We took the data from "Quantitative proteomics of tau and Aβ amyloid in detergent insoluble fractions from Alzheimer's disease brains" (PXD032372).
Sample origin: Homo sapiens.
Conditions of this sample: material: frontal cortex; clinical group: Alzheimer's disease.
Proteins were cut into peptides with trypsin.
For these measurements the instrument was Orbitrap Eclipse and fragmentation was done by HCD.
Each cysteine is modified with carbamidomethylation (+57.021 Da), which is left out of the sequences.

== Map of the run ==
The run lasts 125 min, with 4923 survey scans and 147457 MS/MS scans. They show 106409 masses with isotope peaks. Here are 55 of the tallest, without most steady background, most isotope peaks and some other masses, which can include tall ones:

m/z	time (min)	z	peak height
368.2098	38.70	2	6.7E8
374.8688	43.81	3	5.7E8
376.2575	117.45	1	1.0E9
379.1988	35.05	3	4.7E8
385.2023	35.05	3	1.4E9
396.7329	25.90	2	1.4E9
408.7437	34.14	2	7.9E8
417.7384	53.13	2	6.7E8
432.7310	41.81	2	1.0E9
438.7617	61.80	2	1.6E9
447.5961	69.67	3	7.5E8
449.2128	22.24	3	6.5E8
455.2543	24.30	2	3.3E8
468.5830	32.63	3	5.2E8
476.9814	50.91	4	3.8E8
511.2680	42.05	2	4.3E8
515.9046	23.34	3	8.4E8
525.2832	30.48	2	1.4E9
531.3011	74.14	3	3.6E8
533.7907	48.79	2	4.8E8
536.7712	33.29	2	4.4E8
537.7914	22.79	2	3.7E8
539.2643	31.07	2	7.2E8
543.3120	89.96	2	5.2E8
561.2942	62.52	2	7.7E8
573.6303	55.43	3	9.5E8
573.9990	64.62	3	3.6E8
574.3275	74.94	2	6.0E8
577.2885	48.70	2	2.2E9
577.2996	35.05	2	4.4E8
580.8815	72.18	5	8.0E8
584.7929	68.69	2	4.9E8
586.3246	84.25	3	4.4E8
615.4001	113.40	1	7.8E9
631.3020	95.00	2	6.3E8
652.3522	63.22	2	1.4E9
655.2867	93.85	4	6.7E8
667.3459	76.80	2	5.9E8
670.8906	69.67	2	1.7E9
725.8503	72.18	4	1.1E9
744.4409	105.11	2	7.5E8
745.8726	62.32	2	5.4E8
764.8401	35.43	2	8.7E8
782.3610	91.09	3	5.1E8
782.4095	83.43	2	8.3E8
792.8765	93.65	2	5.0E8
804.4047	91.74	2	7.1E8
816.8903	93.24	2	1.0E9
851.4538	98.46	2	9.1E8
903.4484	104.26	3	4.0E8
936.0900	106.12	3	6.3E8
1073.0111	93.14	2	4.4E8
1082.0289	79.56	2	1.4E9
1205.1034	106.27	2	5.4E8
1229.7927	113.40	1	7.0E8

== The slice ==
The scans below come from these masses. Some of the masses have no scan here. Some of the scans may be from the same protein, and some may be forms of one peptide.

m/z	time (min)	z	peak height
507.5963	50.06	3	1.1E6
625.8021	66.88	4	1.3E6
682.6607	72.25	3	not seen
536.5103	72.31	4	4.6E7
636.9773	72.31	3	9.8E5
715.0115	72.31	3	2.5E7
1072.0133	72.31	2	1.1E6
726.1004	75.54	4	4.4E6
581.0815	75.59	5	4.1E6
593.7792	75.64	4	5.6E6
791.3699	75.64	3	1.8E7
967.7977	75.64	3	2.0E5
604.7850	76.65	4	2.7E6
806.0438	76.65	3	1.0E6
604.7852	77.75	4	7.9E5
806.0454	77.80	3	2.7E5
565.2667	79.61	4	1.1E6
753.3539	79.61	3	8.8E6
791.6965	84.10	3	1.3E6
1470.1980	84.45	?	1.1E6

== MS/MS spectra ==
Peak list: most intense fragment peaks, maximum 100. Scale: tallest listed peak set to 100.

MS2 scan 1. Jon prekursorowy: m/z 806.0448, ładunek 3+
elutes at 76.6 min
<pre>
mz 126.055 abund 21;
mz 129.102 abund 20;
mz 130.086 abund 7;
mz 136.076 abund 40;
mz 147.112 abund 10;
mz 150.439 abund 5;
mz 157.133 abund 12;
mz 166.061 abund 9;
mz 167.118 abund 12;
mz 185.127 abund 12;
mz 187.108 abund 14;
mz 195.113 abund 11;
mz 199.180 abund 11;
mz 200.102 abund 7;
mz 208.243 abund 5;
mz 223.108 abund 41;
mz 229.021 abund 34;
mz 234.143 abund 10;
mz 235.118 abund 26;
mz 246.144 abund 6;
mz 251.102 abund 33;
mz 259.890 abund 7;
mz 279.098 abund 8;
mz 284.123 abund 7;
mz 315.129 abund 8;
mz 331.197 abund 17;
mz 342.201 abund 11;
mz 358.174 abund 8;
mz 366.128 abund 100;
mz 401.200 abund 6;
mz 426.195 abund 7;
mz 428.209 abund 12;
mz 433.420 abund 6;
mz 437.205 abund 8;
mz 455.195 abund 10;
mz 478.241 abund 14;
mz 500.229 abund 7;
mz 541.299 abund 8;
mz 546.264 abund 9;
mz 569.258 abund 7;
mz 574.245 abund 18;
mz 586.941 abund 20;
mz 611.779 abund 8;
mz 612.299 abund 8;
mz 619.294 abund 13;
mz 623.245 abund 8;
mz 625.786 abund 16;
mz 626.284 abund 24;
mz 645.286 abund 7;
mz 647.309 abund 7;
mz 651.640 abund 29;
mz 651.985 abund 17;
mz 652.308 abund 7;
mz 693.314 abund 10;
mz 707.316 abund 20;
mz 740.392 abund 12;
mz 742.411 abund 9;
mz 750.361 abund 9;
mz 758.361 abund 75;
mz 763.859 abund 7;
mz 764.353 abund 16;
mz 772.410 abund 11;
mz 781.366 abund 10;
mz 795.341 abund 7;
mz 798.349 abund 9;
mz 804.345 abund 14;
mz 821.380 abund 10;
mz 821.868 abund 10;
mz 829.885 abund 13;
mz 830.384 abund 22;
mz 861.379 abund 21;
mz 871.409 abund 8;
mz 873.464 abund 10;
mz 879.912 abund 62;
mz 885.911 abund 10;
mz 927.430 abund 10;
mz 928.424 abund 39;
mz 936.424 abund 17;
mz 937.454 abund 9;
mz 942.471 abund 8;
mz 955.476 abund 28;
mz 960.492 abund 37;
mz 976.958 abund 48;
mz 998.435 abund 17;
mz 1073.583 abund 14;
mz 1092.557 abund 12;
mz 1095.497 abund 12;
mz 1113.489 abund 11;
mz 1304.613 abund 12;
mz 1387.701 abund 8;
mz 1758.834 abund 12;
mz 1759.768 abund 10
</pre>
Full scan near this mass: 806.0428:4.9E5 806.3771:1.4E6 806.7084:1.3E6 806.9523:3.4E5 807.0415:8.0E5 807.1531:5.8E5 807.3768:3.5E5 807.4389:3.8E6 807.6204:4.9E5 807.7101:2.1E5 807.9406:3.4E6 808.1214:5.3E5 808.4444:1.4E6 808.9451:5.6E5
Labelled peaks: 246.144 -> y2; 546.264 -> y4; 647.309 -> y5; 781.366 -> y12++; 829.885 -> y13++; 185.127 -> b2; 401.200 -> b4; 758.361 -> b7; 428.209 -> b8++; 764.353 -> b13++; 871.409 -> y7-H2O; 821.380 -> y13-NH3++; 167.118 -> b2-H2O; 927.430 -> b16-NH3++; 157.133 -> a2; 136.076 -> Imm-Y; 830.384 -> y13++ isotope
Possible identities:
1. LATDKNDPHLCDFIETHYLN, very likely, 85%
From: Ferritin heavy chain (FTH1, P02794)

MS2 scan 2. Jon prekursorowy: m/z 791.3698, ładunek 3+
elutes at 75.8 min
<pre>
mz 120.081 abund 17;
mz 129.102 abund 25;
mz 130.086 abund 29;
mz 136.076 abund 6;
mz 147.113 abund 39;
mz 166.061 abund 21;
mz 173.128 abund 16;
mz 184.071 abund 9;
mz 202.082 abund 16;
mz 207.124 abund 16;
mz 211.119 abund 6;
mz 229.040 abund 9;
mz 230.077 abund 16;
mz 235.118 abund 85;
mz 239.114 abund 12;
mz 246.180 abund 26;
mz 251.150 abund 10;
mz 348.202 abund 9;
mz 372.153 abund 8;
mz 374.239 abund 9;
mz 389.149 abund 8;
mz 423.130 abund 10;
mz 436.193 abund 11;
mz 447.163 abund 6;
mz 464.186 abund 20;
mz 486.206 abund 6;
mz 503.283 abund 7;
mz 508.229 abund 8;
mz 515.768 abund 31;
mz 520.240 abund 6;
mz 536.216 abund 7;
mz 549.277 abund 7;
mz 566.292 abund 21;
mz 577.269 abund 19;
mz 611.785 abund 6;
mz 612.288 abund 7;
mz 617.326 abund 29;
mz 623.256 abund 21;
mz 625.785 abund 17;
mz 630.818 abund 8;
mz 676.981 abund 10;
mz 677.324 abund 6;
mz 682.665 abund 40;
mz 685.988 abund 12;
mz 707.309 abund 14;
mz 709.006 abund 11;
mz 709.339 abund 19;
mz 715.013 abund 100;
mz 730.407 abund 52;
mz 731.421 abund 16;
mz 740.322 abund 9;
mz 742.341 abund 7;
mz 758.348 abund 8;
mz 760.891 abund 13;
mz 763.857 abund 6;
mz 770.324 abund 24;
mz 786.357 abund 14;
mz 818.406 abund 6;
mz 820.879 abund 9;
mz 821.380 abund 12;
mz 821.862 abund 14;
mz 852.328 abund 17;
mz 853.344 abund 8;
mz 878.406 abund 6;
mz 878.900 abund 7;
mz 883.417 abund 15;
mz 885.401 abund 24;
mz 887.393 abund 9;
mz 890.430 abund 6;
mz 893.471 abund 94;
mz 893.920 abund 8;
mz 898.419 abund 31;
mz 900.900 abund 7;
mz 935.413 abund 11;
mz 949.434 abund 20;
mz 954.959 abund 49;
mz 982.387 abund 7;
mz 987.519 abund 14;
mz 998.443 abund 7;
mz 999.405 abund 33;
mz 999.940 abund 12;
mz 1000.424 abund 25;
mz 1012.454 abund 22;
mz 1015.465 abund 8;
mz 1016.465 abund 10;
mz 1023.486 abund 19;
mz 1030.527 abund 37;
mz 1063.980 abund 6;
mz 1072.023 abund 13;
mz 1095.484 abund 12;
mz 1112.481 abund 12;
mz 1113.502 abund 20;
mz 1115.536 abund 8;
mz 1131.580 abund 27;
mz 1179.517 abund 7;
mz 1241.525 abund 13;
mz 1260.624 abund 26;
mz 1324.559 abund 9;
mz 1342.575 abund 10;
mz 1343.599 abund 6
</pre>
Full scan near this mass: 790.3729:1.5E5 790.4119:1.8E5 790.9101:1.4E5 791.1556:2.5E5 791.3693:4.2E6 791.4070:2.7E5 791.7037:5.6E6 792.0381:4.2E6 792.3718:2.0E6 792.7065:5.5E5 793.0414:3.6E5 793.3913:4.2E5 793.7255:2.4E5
Labelled peaks: 147.113 -> y1; 246.180 -> y2; 374.239 -> y3; 503.283 -> y4; 617.326 -> y5; 730.407 -> y6; 893.471 -> y7; 1030.527 -> y8; 515.768 -> y8++; 1131.580 -> y9; 566.292 -> y9++; 1260.624 -> y10; 630.818 -> y10++; 760.891 -> y12++; 818.406 -> y13++; 898.419 -> y14++; 954.959 -> y15++; 1023.486 -> y16++; 682.665 -> y16+++; 1072.023 -> y17++; 715.013 -> y17+++; 230.077 -> b2; 464.186 -> b4; 577.269 -> b5; 852.328 -> b7; 999.405 -> b8; 1112.481 -> b9; 1241.525 -> b10; 1342.575 -> b11; 740.322 -> b12++; 821.862 -> b13++; 878.406 -> b14++; 935.413 -> b15++; 999.940 -> b16++; 1063.980 -> b17++; 1113.502 -> b18++; 129.102 -> y1-H2O; 130.086 -> y1-NH3; 447.163 -> b4-NH3; 1324.559 -> b11-H2O; 202.082 -> a2; 436.193 -> a4; 549.277 -> a5; 207.124 -> internal PH-CO; 211.119 -> internal TH-CO; 235.118 -> internal PH; 239.114 -> internal TH; 251.150 -> internal HL; 348.202 -> internal PHL; 372.153 -> internal NEQ; 389.149 -> internal LCD; 423.130 -> internal CDF; 520.240 -> internal YLNE; 536.216 -> internal LCDF; 623.256 -> internal PHLCD; 770.324 -> internal PHLCDF; 120.081 -> Imm-F; 136.076 -> Imm-Y; 878.900 -> b14++ isotope
Possible identities:
1. NDPHLCDFIETHYLNEQVK, near certain, 99%
From: Ferritin heavy chain (FTH1, P02794)

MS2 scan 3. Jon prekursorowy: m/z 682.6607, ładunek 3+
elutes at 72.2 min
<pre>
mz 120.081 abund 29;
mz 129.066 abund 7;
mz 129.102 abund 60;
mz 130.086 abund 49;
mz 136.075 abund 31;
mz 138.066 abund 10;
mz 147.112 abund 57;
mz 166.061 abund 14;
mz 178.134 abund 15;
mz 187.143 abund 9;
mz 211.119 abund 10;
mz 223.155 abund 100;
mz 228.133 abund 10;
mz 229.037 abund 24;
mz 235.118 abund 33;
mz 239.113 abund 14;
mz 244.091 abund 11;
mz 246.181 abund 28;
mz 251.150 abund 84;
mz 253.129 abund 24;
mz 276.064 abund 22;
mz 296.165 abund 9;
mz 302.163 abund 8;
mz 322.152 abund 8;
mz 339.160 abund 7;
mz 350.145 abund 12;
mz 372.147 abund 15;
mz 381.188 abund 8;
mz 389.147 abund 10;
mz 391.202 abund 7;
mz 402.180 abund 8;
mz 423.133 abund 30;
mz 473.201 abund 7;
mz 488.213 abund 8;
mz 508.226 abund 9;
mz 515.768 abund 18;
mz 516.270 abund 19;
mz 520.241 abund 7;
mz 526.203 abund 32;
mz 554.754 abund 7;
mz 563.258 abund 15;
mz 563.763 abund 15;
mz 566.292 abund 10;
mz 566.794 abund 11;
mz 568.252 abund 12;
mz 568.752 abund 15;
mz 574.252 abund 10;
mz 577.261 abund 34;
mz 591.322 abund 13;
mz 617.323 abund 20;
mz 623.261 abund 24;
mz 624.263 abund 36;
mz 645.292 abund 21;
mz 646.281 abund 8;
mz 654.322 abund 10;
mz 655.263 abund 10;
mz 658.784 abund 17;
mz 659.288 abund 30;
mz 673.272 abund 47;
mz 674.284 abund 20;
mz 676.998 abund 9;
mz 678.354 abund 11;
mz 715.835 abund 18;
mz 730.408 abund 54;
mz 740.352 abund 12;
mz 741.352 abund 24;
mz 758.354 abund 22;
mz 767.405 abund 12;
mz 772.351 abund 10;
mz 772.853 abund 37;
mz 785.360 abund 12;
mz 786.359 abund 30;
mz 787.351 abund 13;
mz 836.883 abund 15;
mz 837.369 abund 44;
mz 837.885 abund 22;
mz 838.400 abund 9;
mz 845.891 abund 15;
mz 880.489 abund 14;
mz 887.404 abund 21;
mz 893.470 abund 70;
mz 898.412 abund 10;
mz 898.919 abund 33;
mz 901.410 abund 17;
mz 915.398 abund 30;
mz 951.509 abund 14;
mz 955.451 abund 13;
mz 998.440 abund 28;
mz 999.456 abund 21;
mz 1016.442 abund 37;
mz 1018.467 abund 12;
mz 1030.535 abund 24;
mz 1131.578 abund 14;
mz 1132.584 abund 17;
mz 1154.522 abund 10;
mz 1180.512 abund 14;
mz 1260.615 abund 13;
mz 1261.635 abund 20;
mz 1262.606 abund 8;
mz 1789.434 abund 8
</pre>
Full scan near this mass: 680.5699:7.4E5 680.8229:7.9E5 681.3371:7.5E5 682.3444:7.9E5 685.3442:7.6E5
Compared with scan 2, this peptide measures about 326.13 Da lighter. Shared peaks include scan 2's y6, y7, y8, y8++, y9, y9++, y10 and y14++. Moved by the same mass: scan 2's b5 to 251.150 (b2 here), b7 to 526.203 (b4 here), b8 to 673.272 (b5 here), b9 to 786.359 (b6 here), b10 to 915.398 (b7 here).
Labelled peaks: 147.112 -> y1; 246.181 -> y2; 617.323 -> y5; 730.408 -> y6; 893.470 -> y7; 1030.535 -> y8; 515.768 -> y8++; 1131.578 -> y9; 566.292 -> y9++; 1260.615 -> y10; 898.412 -> y14++; 251.150 -> b2; 526.203 -> b4; 673.272 -> b5; 786.359 -> b6; 915.398 -> b7; 1016.442 -> b8; 577.261 -> b9++; 658.784 -> b10++; 772.351 -> b12++; 836.883 -> b13++; 129.102 -> y1-H2O; 130.086 -> y1-NH3; 678.354 -> y11-H2O++; 655.263 -> b5-H2O; 998.440 -> b8-H2O; 568.252 -> b9-H2O++; 223.155 -> a2; 887.404 -> a7; 211.119 -> internal TH-CO; 228.133 -> internal LN; 239.113 -> internal TH; 244.091 -> internal NE; 276.064 -> internal CD; 372.147 -> internal NEQ; 389.147 -> internal LCD; 423.133 -> internal CDF; 520.241 -> internal YLNE; 120.081 -> Imm-F; 136.075 -> Imm-Y; 516.270 -> y8++ isotope; 566.794 -> y9++ isotope; 568.752 -> b9-H2O++ isotope; 1132.584 -> y9 isotope
Possible identities:
1. HLCDFIETHYLNEQVK, near certain, 99%
From: Ferritin heavy chain (FTH1, P02794)

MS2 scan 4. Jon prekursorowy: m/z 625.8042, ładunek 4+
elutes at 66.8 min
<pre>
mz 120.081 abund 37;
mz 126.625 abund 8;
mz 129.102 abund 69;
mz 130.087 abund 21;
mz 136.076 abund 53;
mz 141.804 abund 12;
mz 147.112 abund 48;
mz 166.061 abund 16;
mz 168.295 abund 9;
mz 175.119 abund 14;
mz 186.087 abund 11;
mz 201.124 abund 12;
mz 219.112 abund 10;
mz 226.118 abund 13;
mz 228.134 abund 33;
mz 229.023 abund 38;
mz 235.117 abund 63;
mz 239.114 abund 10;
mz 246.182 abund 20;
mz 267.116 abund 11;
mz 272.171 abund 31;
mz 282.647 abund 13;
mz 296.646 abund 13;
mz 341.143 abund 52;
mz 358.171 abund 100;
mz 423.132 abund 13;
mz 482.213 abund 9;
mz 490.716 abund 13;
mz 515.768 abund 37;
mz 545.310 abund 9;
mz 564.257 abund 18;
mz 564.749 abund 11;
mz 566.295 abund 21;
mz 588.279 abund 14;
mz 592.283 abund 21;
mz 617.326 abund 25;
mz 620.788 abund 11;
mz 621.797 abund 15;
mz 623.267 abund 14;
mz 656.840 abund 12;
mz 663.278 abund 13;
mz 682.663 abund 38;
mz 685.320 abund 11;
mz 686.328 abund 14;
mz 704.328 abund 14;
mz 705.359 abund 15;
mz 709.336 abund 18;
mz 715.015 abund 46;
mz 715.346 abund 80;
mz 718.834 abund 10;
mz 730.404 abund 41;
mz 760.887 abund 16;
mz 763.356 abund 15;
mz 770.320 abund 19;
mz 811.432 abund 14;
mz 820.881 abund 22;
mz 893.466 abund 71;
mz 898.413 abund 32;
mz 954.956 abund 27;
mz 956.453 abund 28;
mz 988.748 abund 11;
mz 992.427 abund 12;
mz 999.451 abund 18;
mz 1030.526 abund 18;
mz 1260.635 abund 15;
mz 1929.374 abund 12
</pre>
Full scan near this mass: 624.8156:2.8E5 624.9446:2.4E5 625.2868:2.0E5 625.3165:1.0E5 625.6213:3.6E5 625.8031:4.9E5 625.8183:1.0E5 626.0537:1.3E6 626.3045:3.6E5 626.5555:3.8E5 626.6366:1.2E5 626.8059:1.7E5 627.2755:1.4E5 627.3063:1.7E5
Against scan 2, this peptide measures about 128.10 Da heavier. Recurring here: scan 2's y8++, y9++, y10, y12++, y14++, y15++, y16+++ and y17+++. Moved by the same mass, divided by the ion's charge: scan 2's b2 to 358.171 (b3 here), b4 to 592.283 (b5 here), b5 to 705.359 (b6 here), b15++ to 999.451 (b16++ here).
Labelled peaks: 147.112 -> y1; 246.182 -> y2; 617.326 -> y5; 730.404 -> y6; 893.466 -> y7; 1030.526 -> y8; 515.768 -> y8++; 566.295 -> y9++; 1260.635 -> y10; 760.887 -> y12++; 898.413 -> y14++; 954.956 -> y15++; 682.663 -> y16+++; 715.015 -> y17+++; 358.171 -> b3; 592.283 -> b5; 296.646 -> b5++; 705.359 -> b6; 490.716 -> b8++; 564.257 -> b9++; 620.788 -> b10++; 685.320 -> b11++; 999.451 -> b16++; 129.102 -> y1-H2O; 130.087 -> y1-NH3; 226.118 -> b2-NH3; 341.143 -> b3-NH3; 219.112 -> b4-H2O++; 228.134 -> internal LN; 235.117 -> internal PH; 239.114 -> internal TH; 423.132 -> internal CDF; 120.081 -> Imm-F; 136.076 -> Imm-Y; 715.346 -> y17+++ isotope
Possible identities:
1. KNDPHLCDFIETHYLNEQVK, near certain, 99%
From: Ferritin heavy chain (FTH1, P02794)

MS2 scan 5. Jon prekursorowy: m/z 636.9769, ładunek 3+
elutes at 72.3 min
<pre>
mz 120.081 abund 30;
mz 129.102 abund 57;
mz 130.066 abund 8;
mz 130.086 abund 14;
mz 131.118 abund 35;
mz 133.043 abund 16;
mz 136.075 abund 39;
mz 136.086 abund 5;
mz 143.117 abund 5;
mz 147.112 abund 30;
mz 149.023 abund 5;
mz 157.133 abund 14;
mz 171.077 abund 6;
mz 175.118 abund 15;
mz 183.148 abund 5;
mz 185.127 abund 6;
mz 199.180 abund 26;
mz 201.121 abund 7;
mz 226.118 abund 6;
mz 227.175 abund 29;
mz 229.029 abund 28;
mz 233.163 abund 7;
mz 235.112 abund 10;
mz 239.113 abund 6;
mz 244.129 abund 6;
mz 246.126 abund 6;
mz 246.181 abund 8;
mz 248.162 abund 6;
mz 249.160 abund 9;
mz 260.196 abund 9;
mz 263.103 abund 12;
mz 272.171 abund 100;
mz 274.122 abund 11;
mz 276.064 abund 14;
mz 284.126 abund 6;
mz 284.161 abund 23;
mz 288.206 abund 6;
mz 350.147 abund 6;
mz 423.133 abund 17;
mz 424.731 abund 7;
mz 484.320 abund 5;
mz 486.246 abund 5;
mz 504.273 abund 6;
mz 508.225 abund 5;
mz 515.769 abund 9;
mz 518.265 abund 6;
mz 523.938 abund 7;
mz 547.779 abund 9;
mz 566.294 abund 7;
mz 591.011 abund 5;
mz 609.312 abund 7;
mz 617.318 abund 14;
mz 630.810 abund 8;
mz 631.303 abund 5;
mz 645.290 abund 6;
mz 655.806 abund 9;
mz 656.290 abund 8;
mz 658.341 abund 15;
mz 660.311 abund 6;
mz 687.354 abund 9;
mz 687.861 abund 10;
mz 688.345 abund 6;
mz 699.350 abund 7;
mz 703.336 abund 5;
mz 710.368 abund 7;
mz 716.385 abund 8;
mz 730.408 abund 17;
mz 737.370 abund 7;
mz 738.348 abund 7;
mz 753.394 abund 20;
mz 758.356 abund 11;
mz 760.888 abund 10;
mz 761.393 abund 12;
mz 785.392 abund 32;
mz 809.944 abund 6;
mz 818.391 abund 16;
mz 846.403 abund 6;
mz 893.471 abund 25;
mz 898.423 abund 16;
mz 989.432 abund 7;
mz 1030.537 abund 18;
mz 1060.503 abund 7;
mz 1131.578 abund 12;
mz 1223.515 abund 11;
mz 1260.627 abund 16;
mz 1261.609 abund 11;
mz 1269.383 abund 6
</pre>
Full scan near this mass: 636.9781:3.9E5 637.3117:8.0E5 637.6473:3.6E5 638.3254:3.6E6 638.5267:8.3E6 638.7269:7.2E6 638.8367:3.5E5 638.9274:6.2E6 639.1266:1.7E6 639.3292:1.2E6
Compared with scan 3, the neutral mass is about 137.05 Da lighter. The peaks in common include scan 3's y6, y7, y8, y8++, y9, y9++, y10 and y14++.
Labelled peaks: 147.112 -> y1; 246.181 -> y2; 617.318 -> y5; 730.408 -> y6; 893.471 -> y7; 1030.537 -> y8; 515.769 -> y8++; 1131.578 -> y9; 566.294 -> y9++; 1260.627 -> y10; 630.810 -> y10++; 687.354 -> y11++; 760.888 -> y12++; 898.423 -> y14++; 274.122 -> b2; 129.102 -> y1-H2O; 130.086 -> y1-NH3; 246.126 -> a2; 631.303 -> precursor-NH3+++; 423.133 -> internal CDF; 120.081 -> Imm-F; 133.043 -> Imm-C(cam); 136.075 -> Imm-Y; 687.861 -> y11++ isotope; 761.393 -> y12++ isotope
Possible identities:
1. LCDFIETHYLNEQVK, near certain, 99%
From: Ferritin heavy chain (FTH1, P02794)

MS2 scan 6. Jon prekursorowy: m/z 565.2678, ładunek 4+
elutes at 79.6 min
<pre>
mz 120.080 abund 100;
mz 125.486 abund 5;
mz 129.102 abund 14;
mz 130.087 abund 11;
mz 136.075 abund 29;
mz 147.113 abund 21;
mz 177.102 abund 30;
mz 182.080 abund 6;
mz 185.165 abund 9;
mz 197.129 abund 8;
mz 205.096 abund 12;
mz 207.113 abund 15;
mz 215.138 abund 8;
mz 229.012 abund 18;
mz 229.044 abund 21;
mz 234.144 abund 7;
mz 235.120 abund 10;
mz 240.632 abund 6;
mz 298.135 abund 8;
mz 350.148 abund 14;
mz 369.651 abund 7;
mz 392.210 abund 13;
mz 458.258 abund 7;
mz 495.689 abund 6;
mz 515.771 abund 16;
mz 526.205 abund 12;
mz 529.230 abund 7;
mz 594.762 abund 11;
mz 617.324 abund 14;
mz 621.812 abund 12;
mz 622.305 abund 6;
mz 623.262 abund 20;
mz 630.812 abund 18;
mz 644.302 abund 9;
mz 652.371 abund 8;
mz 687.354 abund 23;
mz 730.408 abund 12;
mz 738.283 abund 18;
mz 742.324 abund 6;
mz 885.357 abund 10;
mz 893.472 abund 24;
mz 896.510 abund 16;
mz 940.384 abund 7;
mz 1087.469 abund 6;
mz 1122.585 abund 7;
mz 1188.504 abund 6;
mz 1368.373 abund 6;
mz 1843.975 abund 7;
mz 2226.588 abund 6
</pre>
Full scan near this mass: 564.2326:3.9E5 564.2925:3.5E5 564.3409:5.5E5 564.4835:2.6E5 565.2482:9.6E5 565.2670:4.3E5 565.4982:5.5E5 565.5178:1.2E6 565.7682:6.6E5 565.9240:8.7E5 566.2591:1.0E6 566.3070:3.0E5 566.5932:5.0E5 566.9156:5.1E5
Relative to scan 2, the neutral mass is about 114.05 Da lighter. Shared peaks include that scan's y1, y5, y6, y7, y8++ and y10++. Shifted by that mass: that scan's b4 to 350.148 (b3 here), b7 to 738.283 (b6 here), b8 to 885.357 (b7 here).
Labelled peaks: 147.113 -> y1; 617.324 -> y5; 730.408 -> y6; 893.472 -> y7; 515.771 -> y8++; 630.812 -> y10++; 687.354 -> y11++; 350.148 -> b3; 623.262 -> b5; 738.283 -> b6; 369.651 -> b6++; 885.357 -> b7; 129.102 -> y1-H2O; 130.087 -> y1-NH3; 621.812 -> y10-H2O++; 622.305 -> y10-NH3++; 235.120 -> internal PH; 526.205 -> internal HLCD; 120.080 -> Imm-F; 136.075 -> Imm-Y
Possible identities:
1. DPHLCDFIETHYLNEQVK, near certain, 99%
From: Ferritin heavy chain (FTH1, P02794)

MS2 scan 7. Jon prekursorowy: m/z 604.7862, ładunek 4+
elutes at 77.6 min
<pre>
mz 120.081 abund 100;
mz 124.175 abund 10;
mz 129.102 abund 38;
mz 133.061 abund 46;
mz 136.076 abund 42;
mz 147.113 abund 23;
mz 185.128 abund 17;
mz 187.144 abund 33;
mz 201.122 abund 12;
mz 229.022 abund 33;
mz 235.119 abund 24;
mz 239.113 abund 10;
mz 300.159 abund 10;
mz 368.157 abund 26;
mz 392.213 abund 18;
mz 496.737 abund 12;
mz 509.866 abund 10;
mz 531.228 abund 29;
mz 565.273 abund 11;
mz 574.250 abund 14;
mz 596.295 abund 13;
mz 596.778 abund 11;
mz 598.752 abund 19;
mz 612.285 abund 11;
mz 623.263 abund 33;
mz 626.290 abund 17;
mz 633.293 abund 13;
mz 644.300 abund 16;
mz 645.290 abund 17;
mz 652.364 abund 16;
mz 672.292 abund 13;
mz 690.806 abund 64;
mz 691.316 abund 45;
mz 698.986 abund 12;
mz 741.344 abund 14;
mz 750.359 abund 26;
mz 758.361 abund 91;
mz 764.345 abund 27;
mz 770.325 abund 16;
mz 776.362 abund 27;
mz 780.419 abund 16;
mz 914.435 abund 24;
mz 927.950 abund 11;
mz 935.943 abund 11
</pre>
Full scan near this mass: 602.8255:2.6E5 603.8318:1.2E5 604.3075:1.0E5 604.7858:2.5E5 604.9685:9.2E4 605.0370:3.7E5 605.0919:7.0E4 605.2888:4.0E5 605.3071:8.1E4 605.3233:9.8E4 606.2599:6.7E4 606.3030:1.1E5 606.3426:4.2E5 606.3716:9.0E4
The same neutral mass as scan 1, in a different charge state. Recurring here: scan 1's b2, b7 and b13++.
Labelled peaks: 133.061 -> y1; 776.362 -> y6; 185.128 -> b2; 758.361 -> b7; 496.737 -> b9++; 633.293 -> b11++; 690.806 -> b12++; 764.345 -> b13++; 935.943 -> b16++; 741.344 -> b7-NH3; 235.119 -> internal PH; 239.113 -> internal TH; 368.157 -> internal ETH; 770.325 -> internal PHLCDF; 120.081 -> Imm-F; 136.076 -> Imm-Y
Possible identities:
1. LATDKNDPHLCDFIETHYLN, very likely, 90%
From: Ferritin heavy chain (FTH1, P02794)

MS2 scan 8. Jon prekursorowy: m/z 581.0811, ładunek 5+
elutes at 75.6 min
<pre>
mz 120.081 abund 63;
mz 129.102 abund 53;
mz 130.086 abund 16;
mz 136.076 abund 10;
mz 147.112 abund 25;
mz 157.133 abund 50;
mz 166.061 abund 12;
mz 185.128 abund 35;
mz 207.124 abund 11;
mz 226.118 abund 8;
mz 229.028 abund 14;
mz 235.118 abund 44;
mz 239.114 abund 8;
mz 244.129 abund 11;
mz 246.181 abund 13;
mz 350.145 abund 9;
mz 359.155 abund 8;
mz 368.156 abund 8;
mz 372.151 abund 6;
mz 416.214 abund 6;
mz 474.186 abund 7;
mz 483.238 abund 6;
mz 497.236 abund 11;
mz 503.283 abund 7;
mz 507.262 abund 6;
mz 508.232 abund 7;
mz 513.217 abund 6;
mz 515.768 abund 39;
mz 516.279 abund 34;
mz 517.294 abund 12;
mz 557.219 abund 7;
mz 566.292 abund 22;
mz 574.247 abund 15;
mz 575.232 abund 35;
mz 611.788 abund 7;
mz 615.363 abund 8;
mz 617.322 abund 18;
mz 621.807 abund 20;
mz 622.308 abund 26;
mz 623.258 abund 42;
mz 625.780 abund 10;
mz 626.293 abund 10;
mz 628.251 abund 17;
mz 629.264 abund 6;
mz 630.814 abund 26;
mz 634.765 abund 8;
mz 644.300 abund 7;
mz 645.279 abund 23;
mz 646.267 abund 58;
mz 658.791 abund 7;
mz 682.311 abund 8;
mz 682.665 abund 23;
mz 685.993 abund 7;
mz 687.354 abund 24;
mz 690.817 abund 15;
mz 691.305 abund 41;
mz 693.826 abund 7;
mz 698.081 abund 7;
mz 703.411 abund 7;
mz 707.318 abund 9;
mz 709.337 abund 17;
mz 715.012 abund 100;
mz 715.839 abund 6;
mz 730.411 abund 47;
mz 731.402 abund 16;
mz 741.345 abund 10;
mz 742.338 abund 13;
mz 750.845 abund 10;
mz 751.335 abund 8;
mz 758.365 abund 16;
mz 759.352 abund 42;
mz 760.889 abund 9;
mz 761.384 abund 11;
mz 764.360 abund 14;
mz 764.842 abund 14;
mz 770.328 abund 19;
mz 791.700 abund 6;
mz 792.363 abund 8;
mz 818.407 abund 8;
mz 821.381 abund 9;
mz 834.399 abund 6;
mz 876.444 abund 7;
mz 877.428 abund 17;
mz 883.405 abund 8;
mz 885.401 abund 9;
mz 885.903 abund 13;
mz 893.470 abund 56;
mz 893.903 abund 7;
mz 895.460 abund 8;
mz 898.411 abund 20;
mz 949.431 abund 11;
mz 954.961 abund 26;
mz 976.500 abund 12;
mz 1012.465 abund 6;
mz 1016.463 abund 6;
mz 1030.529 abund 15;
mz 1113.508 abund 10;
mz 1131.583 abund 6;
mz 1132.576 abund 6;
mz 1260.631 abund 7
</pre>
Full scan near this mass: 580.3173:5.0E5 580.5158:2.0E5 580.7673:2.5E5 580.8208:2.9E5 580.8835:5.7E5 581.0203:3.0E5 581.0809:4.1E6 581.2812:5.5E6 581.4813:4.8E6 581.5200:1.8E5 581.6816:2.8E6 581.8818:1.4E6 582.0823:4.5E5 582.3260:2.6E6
Compared with scan 4, the neutral mass is about 401.18 Da heavier. Recurring here: that scan's y8++, y9++, y10, y12++, y14++, y15++, y16+++ and y17+++. Shifted by that mass, divided by the ion's charge: that scan's b3 to 759.352 (b7 here), b5++ to 497.236 (b9++ here), b8++ to 691.305 (b12++ here), b9++ to 764.842 (b13++ here), b10++ to 821.381 (b14++ here).
Labelled peaks: 147.112 -> y1; 246.181 -> y2; 503.283 -> y4; 617.322 -> y5; 730.411 -> y6; 893.470 -> y7; 1030.529 -> y8; 515.768 -> y8++; 1131.583 -> y9; 566.292 -> y9++; 1260.631 -> y10; 630.814 -> y10++; 687.354 -> y11++; 760.889 -> y12++; 818.407 -> y13++; 898.411 -> y14++; 954.961 -> y15++; 682.665 -> y16+++; 715.012 -> y17+++; 791.700 -> y19+++; 834.399 -> y20+++; 185.128 -> b2; 759.352 -> b7; 497.236 -> b9++; 691.305 -> b12++; 764.842 -> b13++; 821.381 -> b14++; 885.903 -> b15++; 129.102 -> y1-H2O; 130.086 -> y1-NH3; 876.444 -> y7-NH3; 507.262 -> y8-NH3++; 621.807 -> y10-H2O++; 622.308 -> y10-NH3++; 741.345 -> b7-H2O; 157.133 -> a2; 207.124 -> internal PH-CO; 235.118 -> internal PH; 239.114 -> internal TH; 244.129 -> internal DK; 350.145 -> internal DPH; 359.155 -> internal DKN(+0.98); 368.156 -> internal ETH; 372.151 -> internal NEQ; 416.214 -> internal ATDK; 474.186 -> internal DKN(+0.98)D; 508.232 -> internal PHLC; 623.258 -> internal PHLCD; 770.328 -> internal PHLCDF; 120.081 -> Imm-F; 136.076 -> Imm-Y; 761.384 -> y12++ isotope
Possible identities:
1. LATDKN(+0.98)DPHLCDFIETHYLNEQVK, very likely, 90%
From: Ferritin heavy chain (FTH1, P02794)

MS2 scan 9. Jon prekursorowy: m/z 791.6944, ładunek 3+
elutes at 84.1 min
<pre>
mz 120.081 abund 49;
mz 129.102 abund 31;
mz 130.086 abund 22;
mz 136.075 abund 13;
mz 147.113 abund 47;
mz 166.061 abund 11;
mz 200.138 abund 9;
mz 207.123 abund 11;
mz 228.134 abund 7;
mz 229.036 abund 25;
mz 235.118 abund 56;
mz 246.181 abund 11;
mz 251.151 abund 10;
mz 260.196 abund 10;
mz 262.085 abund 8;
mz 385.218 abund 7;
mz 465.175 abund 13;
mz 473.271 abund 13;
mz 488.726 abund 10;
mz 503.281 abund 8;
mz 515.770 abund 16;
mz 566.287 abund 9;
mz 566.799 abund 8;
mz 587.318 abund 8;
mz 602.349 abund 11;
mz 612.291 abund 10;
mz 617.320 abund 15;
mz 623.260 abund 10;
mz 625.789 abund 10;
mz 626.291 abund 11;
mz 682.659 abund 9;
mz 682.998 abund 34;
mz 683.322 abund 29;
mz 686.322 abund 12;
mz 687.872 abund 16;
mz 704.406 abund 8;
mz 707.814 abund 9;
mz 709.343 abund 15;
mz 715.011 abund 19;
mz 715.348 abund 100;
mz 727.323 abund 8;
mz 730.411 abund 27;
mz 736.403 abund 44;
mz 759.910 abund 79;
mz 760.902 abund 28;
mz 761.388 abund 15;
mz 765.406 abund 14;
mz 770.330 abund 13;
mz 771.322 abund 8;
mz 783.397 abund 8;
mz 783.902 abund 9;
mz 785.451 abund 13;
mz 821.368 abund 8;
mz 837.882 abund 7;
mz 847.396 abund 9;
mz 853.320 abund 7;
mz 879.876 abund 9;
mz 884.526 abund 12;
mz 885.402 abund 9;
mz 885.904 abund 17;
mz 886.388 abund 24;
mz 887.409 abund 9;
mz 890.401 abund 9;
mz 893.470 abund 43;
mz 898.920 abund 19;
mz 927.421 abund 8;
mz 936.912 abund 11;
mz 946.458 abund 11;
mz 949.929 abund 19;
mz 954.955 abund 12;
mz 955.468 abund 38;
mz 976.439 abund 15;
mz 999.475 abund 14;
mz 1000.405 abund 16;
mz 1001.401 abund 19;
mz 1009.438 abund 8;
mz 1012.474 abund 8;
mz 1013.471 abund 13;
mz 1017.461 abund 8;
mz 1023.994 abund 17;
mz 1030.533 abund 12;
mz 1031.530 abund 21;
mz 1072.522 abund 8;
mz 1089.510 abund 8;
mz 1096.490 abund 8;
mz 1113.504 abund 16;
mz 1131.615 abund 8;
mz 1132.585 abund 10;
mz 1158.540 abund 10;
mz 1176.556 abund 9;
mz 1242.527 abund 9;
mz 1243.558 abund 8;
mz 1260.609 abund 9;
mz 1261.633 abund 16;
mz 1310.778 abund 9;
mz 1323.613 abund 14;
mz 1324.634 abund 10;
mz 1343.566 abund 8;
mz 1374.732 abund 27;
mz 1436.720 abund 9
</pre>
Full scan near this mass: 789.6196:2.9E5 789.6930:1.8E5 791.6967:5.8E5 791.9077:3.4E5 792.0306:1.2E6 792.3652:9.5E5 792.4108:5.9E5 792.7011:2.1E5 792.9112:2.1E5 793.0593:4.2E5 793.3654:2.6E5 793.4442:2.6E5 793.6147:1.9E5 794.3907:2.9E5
Relative to scan 2, the neutral mass is about 0.97 Da heavier. Recurring here: scan 2's y8, y8++, y9++, y10, y12++, y15++, y16+++ and y17+++. Shifted by that mass: that scan's b7 to 853.320, b10 to 1242.527, b11 to 1343.566.
Labelled peaks: 147.113 -> y1; 246.181 -> y2; 503.281 -> y4; 617.320 -> y5; 730.411 -> y6; 893.470 -> y7; 1030.533 -> y8; 515.770 -> y8++; 566.287 -> y9++; 1260.609 -> y10; 760.902 -> y12++; 954.955 -> y15++; 682.659 -> y16+++; 715.011 -> y17+++; 465.175 -> b4; 853.320 -> b7; 1242.527 -> b10; 1343.566 -> b11; 129.102 -> y1-H2O; 130.086 -> y1-NH3; 946.458 -> y15-NH3++; 623.260 -> internal PHLCD; 770.330 -> internal PHLCDF; 120.081 -> Imm-F; 136.075 -> Imm-Y
Possible identities:
1. N(+0.98)DPHLCDFIETHYLNEQVK, very likely, 95%
From: Ferritin heavy chain (FTH1, P02794)

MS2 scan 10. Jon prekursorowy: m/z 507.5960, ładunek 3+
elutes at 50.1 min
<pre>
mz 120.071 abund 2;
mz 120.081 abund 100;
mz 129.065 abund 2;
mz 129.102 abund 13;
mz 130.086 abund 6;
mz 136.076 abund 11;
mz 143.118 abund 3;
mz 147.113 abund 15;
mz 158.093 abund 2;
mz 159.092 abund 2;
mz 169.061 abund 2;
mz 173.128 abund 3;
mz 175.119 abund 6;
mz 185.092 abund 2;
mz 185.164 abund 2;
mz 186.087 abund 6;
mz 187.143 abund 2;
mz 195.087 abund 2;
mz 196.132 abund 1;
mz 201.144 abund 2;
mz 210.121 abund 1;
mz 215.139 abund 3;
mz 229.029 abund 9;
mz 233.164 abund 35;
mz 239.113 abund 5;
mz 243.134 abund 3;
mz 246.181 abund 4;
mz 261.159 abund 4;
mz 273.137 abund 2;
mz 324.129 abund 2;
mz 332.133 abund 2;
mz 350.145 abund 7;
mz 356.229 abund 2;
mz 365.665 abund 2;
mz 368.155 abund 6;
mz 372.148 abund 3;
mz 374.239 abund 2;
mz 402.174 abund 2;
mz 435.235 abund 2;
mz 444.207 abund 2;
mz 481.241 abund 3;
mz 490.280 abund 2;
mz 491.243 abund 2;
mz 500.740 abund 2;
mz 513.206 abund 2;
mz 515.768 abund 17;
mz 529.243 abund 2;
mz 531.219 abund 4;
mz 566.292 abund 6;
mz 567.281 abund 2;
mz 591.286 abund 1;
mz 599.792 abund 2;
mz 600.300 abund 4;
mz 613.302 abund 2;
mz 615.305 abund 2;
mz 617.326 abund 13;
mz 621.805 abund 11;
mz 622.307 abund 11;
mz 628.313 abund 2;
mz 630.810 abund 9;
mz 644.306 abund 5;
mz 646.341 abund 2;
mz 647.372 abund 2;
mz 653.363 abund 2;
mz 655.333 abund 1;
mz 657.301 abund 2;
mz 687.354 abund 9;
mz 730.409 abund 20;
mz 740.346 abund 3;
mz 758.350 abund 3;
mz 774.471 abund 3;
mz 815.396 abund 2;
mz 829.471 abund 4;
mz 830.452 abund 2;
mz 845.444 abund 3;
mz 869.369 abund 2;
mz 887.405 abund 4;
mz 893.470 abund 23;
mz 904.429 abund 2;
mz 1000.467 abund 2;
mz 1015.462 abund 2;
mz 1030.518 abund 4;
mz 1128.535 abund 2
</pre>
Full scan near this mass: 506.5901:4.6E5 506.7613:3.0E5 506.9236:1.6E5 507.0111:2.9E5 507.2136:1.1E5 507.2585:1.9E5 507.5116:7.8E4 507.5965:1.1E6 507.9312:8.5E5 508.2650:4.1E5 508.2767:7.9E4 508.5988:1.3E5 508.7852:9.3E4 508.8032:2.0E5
Relative to scan 5, this peptide measures about 388.14 Da lighter. Shared peaks include that scan's y2, y5, y6, y7, y8++, y9++, y10++ and y11++.
Labelled peaks: 147.113 -> y1; 246.181 -> y2; 374.239 -> y3; 617.326 -> y5; 730.409 -> y6; 893.470 -> y7; 515.768 -> y8++; 566.292 -> y9++; 630.810 -> y10++; 687.354 -> y11++; 261.159 -> b2; 628.313 -> b5; 129.102 -> y1-H2O; 130.086 -> y1-NH3; 356.229 -> y3-H2O; 600.300 -> y5-NH3; 621.805 -> y10-H2O++; 233.164 -> a2; 215.139 -> internal IE-CO; 239.113 -> internal TH; 243.134 -> internal IE; 350.145 -> internal ETH-H2O; 368.155 -> internal ETH; 372.148 -> internal NEQ; 402.174 -> internal THY; 481.241 -> internal IETH; 531.219 -> internal ETHY; 120.081 -> Imm-F; 136.076 -> Imm-Y; 622.307 -> y10-H2O++ isotope
Possible identities:
1. FIETHYLNEQVK, near certain, 99%
From: Ferritin heavy chain (FTH1, P02794)

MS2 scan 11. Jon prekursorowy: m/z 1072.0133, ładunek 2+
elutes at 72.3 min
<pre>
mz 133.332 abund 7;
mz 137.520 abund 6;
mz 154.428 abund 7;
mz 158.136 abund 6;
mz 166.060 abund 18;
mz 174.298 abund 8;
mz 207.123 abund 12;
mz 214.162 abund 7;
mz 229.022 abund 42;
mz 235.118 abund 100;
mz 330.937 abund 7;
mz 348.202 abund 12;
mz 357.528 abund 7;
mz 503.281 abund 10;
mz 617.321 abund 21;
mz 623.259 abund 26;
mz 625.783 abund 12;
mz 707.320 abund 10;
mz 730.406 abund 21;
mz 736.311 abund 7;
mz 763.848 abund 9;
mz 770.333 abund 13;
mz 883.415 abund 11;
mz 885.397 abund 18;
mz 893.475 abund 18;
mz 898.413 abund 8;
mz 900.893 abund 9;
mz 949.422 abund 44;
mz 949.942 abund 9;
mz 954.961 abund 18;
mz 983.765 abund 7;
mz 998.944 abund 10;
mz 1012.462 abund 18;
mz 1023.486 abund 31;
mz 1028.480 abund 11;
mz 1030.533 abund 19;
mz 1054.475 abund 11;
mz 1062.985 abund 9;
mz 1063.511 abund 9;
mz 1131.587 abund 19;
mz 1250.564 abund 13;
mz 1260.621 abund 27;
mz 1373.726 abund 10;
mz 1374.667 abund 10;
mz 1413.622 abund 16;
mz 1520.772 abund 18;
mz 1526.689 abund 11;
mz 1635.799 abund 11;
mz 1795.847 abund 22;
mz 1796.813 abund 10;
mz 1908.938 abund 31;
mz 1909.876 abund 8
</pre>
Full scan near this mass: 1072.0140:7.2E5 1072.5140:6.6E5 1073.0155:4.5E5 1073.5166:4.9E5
Against scan 3, this peptide measures about 97.05 Da heavier. Shared peaks include scan 3's y5, y6, y7, y8, y9, y10 and y14++. Moved by the same mass: scan 3's b2 to 348.202 (b3 here), b4 to 623.259 (b5 here), b5 to 770.333 (b6 here), b6 to 883.415 (b7 here), b7 to 1012.462 (b8 here).
Labelled peaks: 503.281 -> y4; 617.321 -> y5; 730.406 -> y6; 893.475 -> y7; 1030.533 -> y8; 1131.587 -> y9; 1260.621 -> y10; 1373.726 -> y11; 1520.772 -> y12; 1635.799 -> y13; 1795.847 -> y14; 898.413 -> y14++; 1908.938 -> y15; 954.961 -> y15++; 1023.486 -> y16++; 235.118 -> b2; 348.202 -> b3; 623.259 -> b5; 770.333 -> b6; 883.415 -> b7; 1012.462 -> b8; 1250.564 -> b10; 625.783 -> b10++; 1413.622 -> b11; 707.320 -> b11++; 1526.689 -> b12; 763.848 -> b12++; 885.397 -> b14++; 949.422 -> b15++; 207.123 -> a2; 1063.511 -> precursor-NH3++
Possible identities:
1. PHLCDFIETHYLNEQVK, near certain, 99%
From: Ferritin heavy chain (FTH1, P02794)

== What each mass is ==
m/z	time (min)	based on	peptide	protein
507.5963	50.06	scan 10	FIETHYLNEQVK	FTH1
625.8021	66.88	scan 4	KNDPHLCDFIETHYLNEQVK	FTH1
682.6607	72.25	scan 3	HLCDFIETHYLNEQVK	FTH1
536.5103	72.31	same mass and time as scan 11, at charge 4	PHLCDFIETHYLNEQVK	FTH1
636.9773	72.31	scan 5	LCDFIETHYLNEQVK	FTH1
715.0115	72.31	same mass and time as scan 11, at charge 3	PHLCDFIETHYLNEQVK	FTH1
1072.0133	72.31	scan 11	PHLCDFIETHYLNEQVK	FTH1
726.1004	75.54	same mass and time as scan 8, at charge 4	LATDKN(+0.98)DPHLCDFIETHYLNEQVK	FTH1
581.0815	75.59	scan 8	LATDKN(+0.98)DPHLCDFIETHYLNEQVK	FTH1
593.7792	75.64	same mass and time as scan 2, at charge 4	NDPHLCDFIETHYLNEQVK	FTH1
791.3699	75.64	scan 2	NDPHLCDFIETHYLNEQVK	FTH1
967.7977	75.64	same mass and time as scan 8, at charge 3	LATDKN(+0.98)DPHLCDFIETHYLNEQVK	FTH1
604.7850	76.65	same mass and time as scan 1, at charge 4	LATDKNDPHLCDFIETHYLN	FTH1
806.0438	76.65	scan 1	LATDKNDPHLCDFIETHYLN	FTH1
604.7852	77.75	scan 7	LATDKNDPHLCDFIETHYLN	FTH1
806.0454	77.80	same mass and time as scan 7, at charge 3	LATDKNDPHLCDFIETHYLN	FTH1
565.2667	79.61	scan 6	DPHLCDFIETHYLNEQVK	FTH1
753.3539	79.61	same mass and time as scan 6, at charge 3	DPHLCDFIETHYLNEQVK	FTH1
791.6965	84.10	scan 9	N(+0.98)DPHLCDFIETHYLNEQVK	FTH1
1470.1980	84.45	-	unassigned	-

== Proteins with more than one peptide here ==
- Scans 1, 2, 3, 4, 5, 6, 7, 8, 9, 10 and 11: 9 peptides of Ferritin heavy chain (FTH1, P02794). These scans cover residues 121-144 of its 183 residues.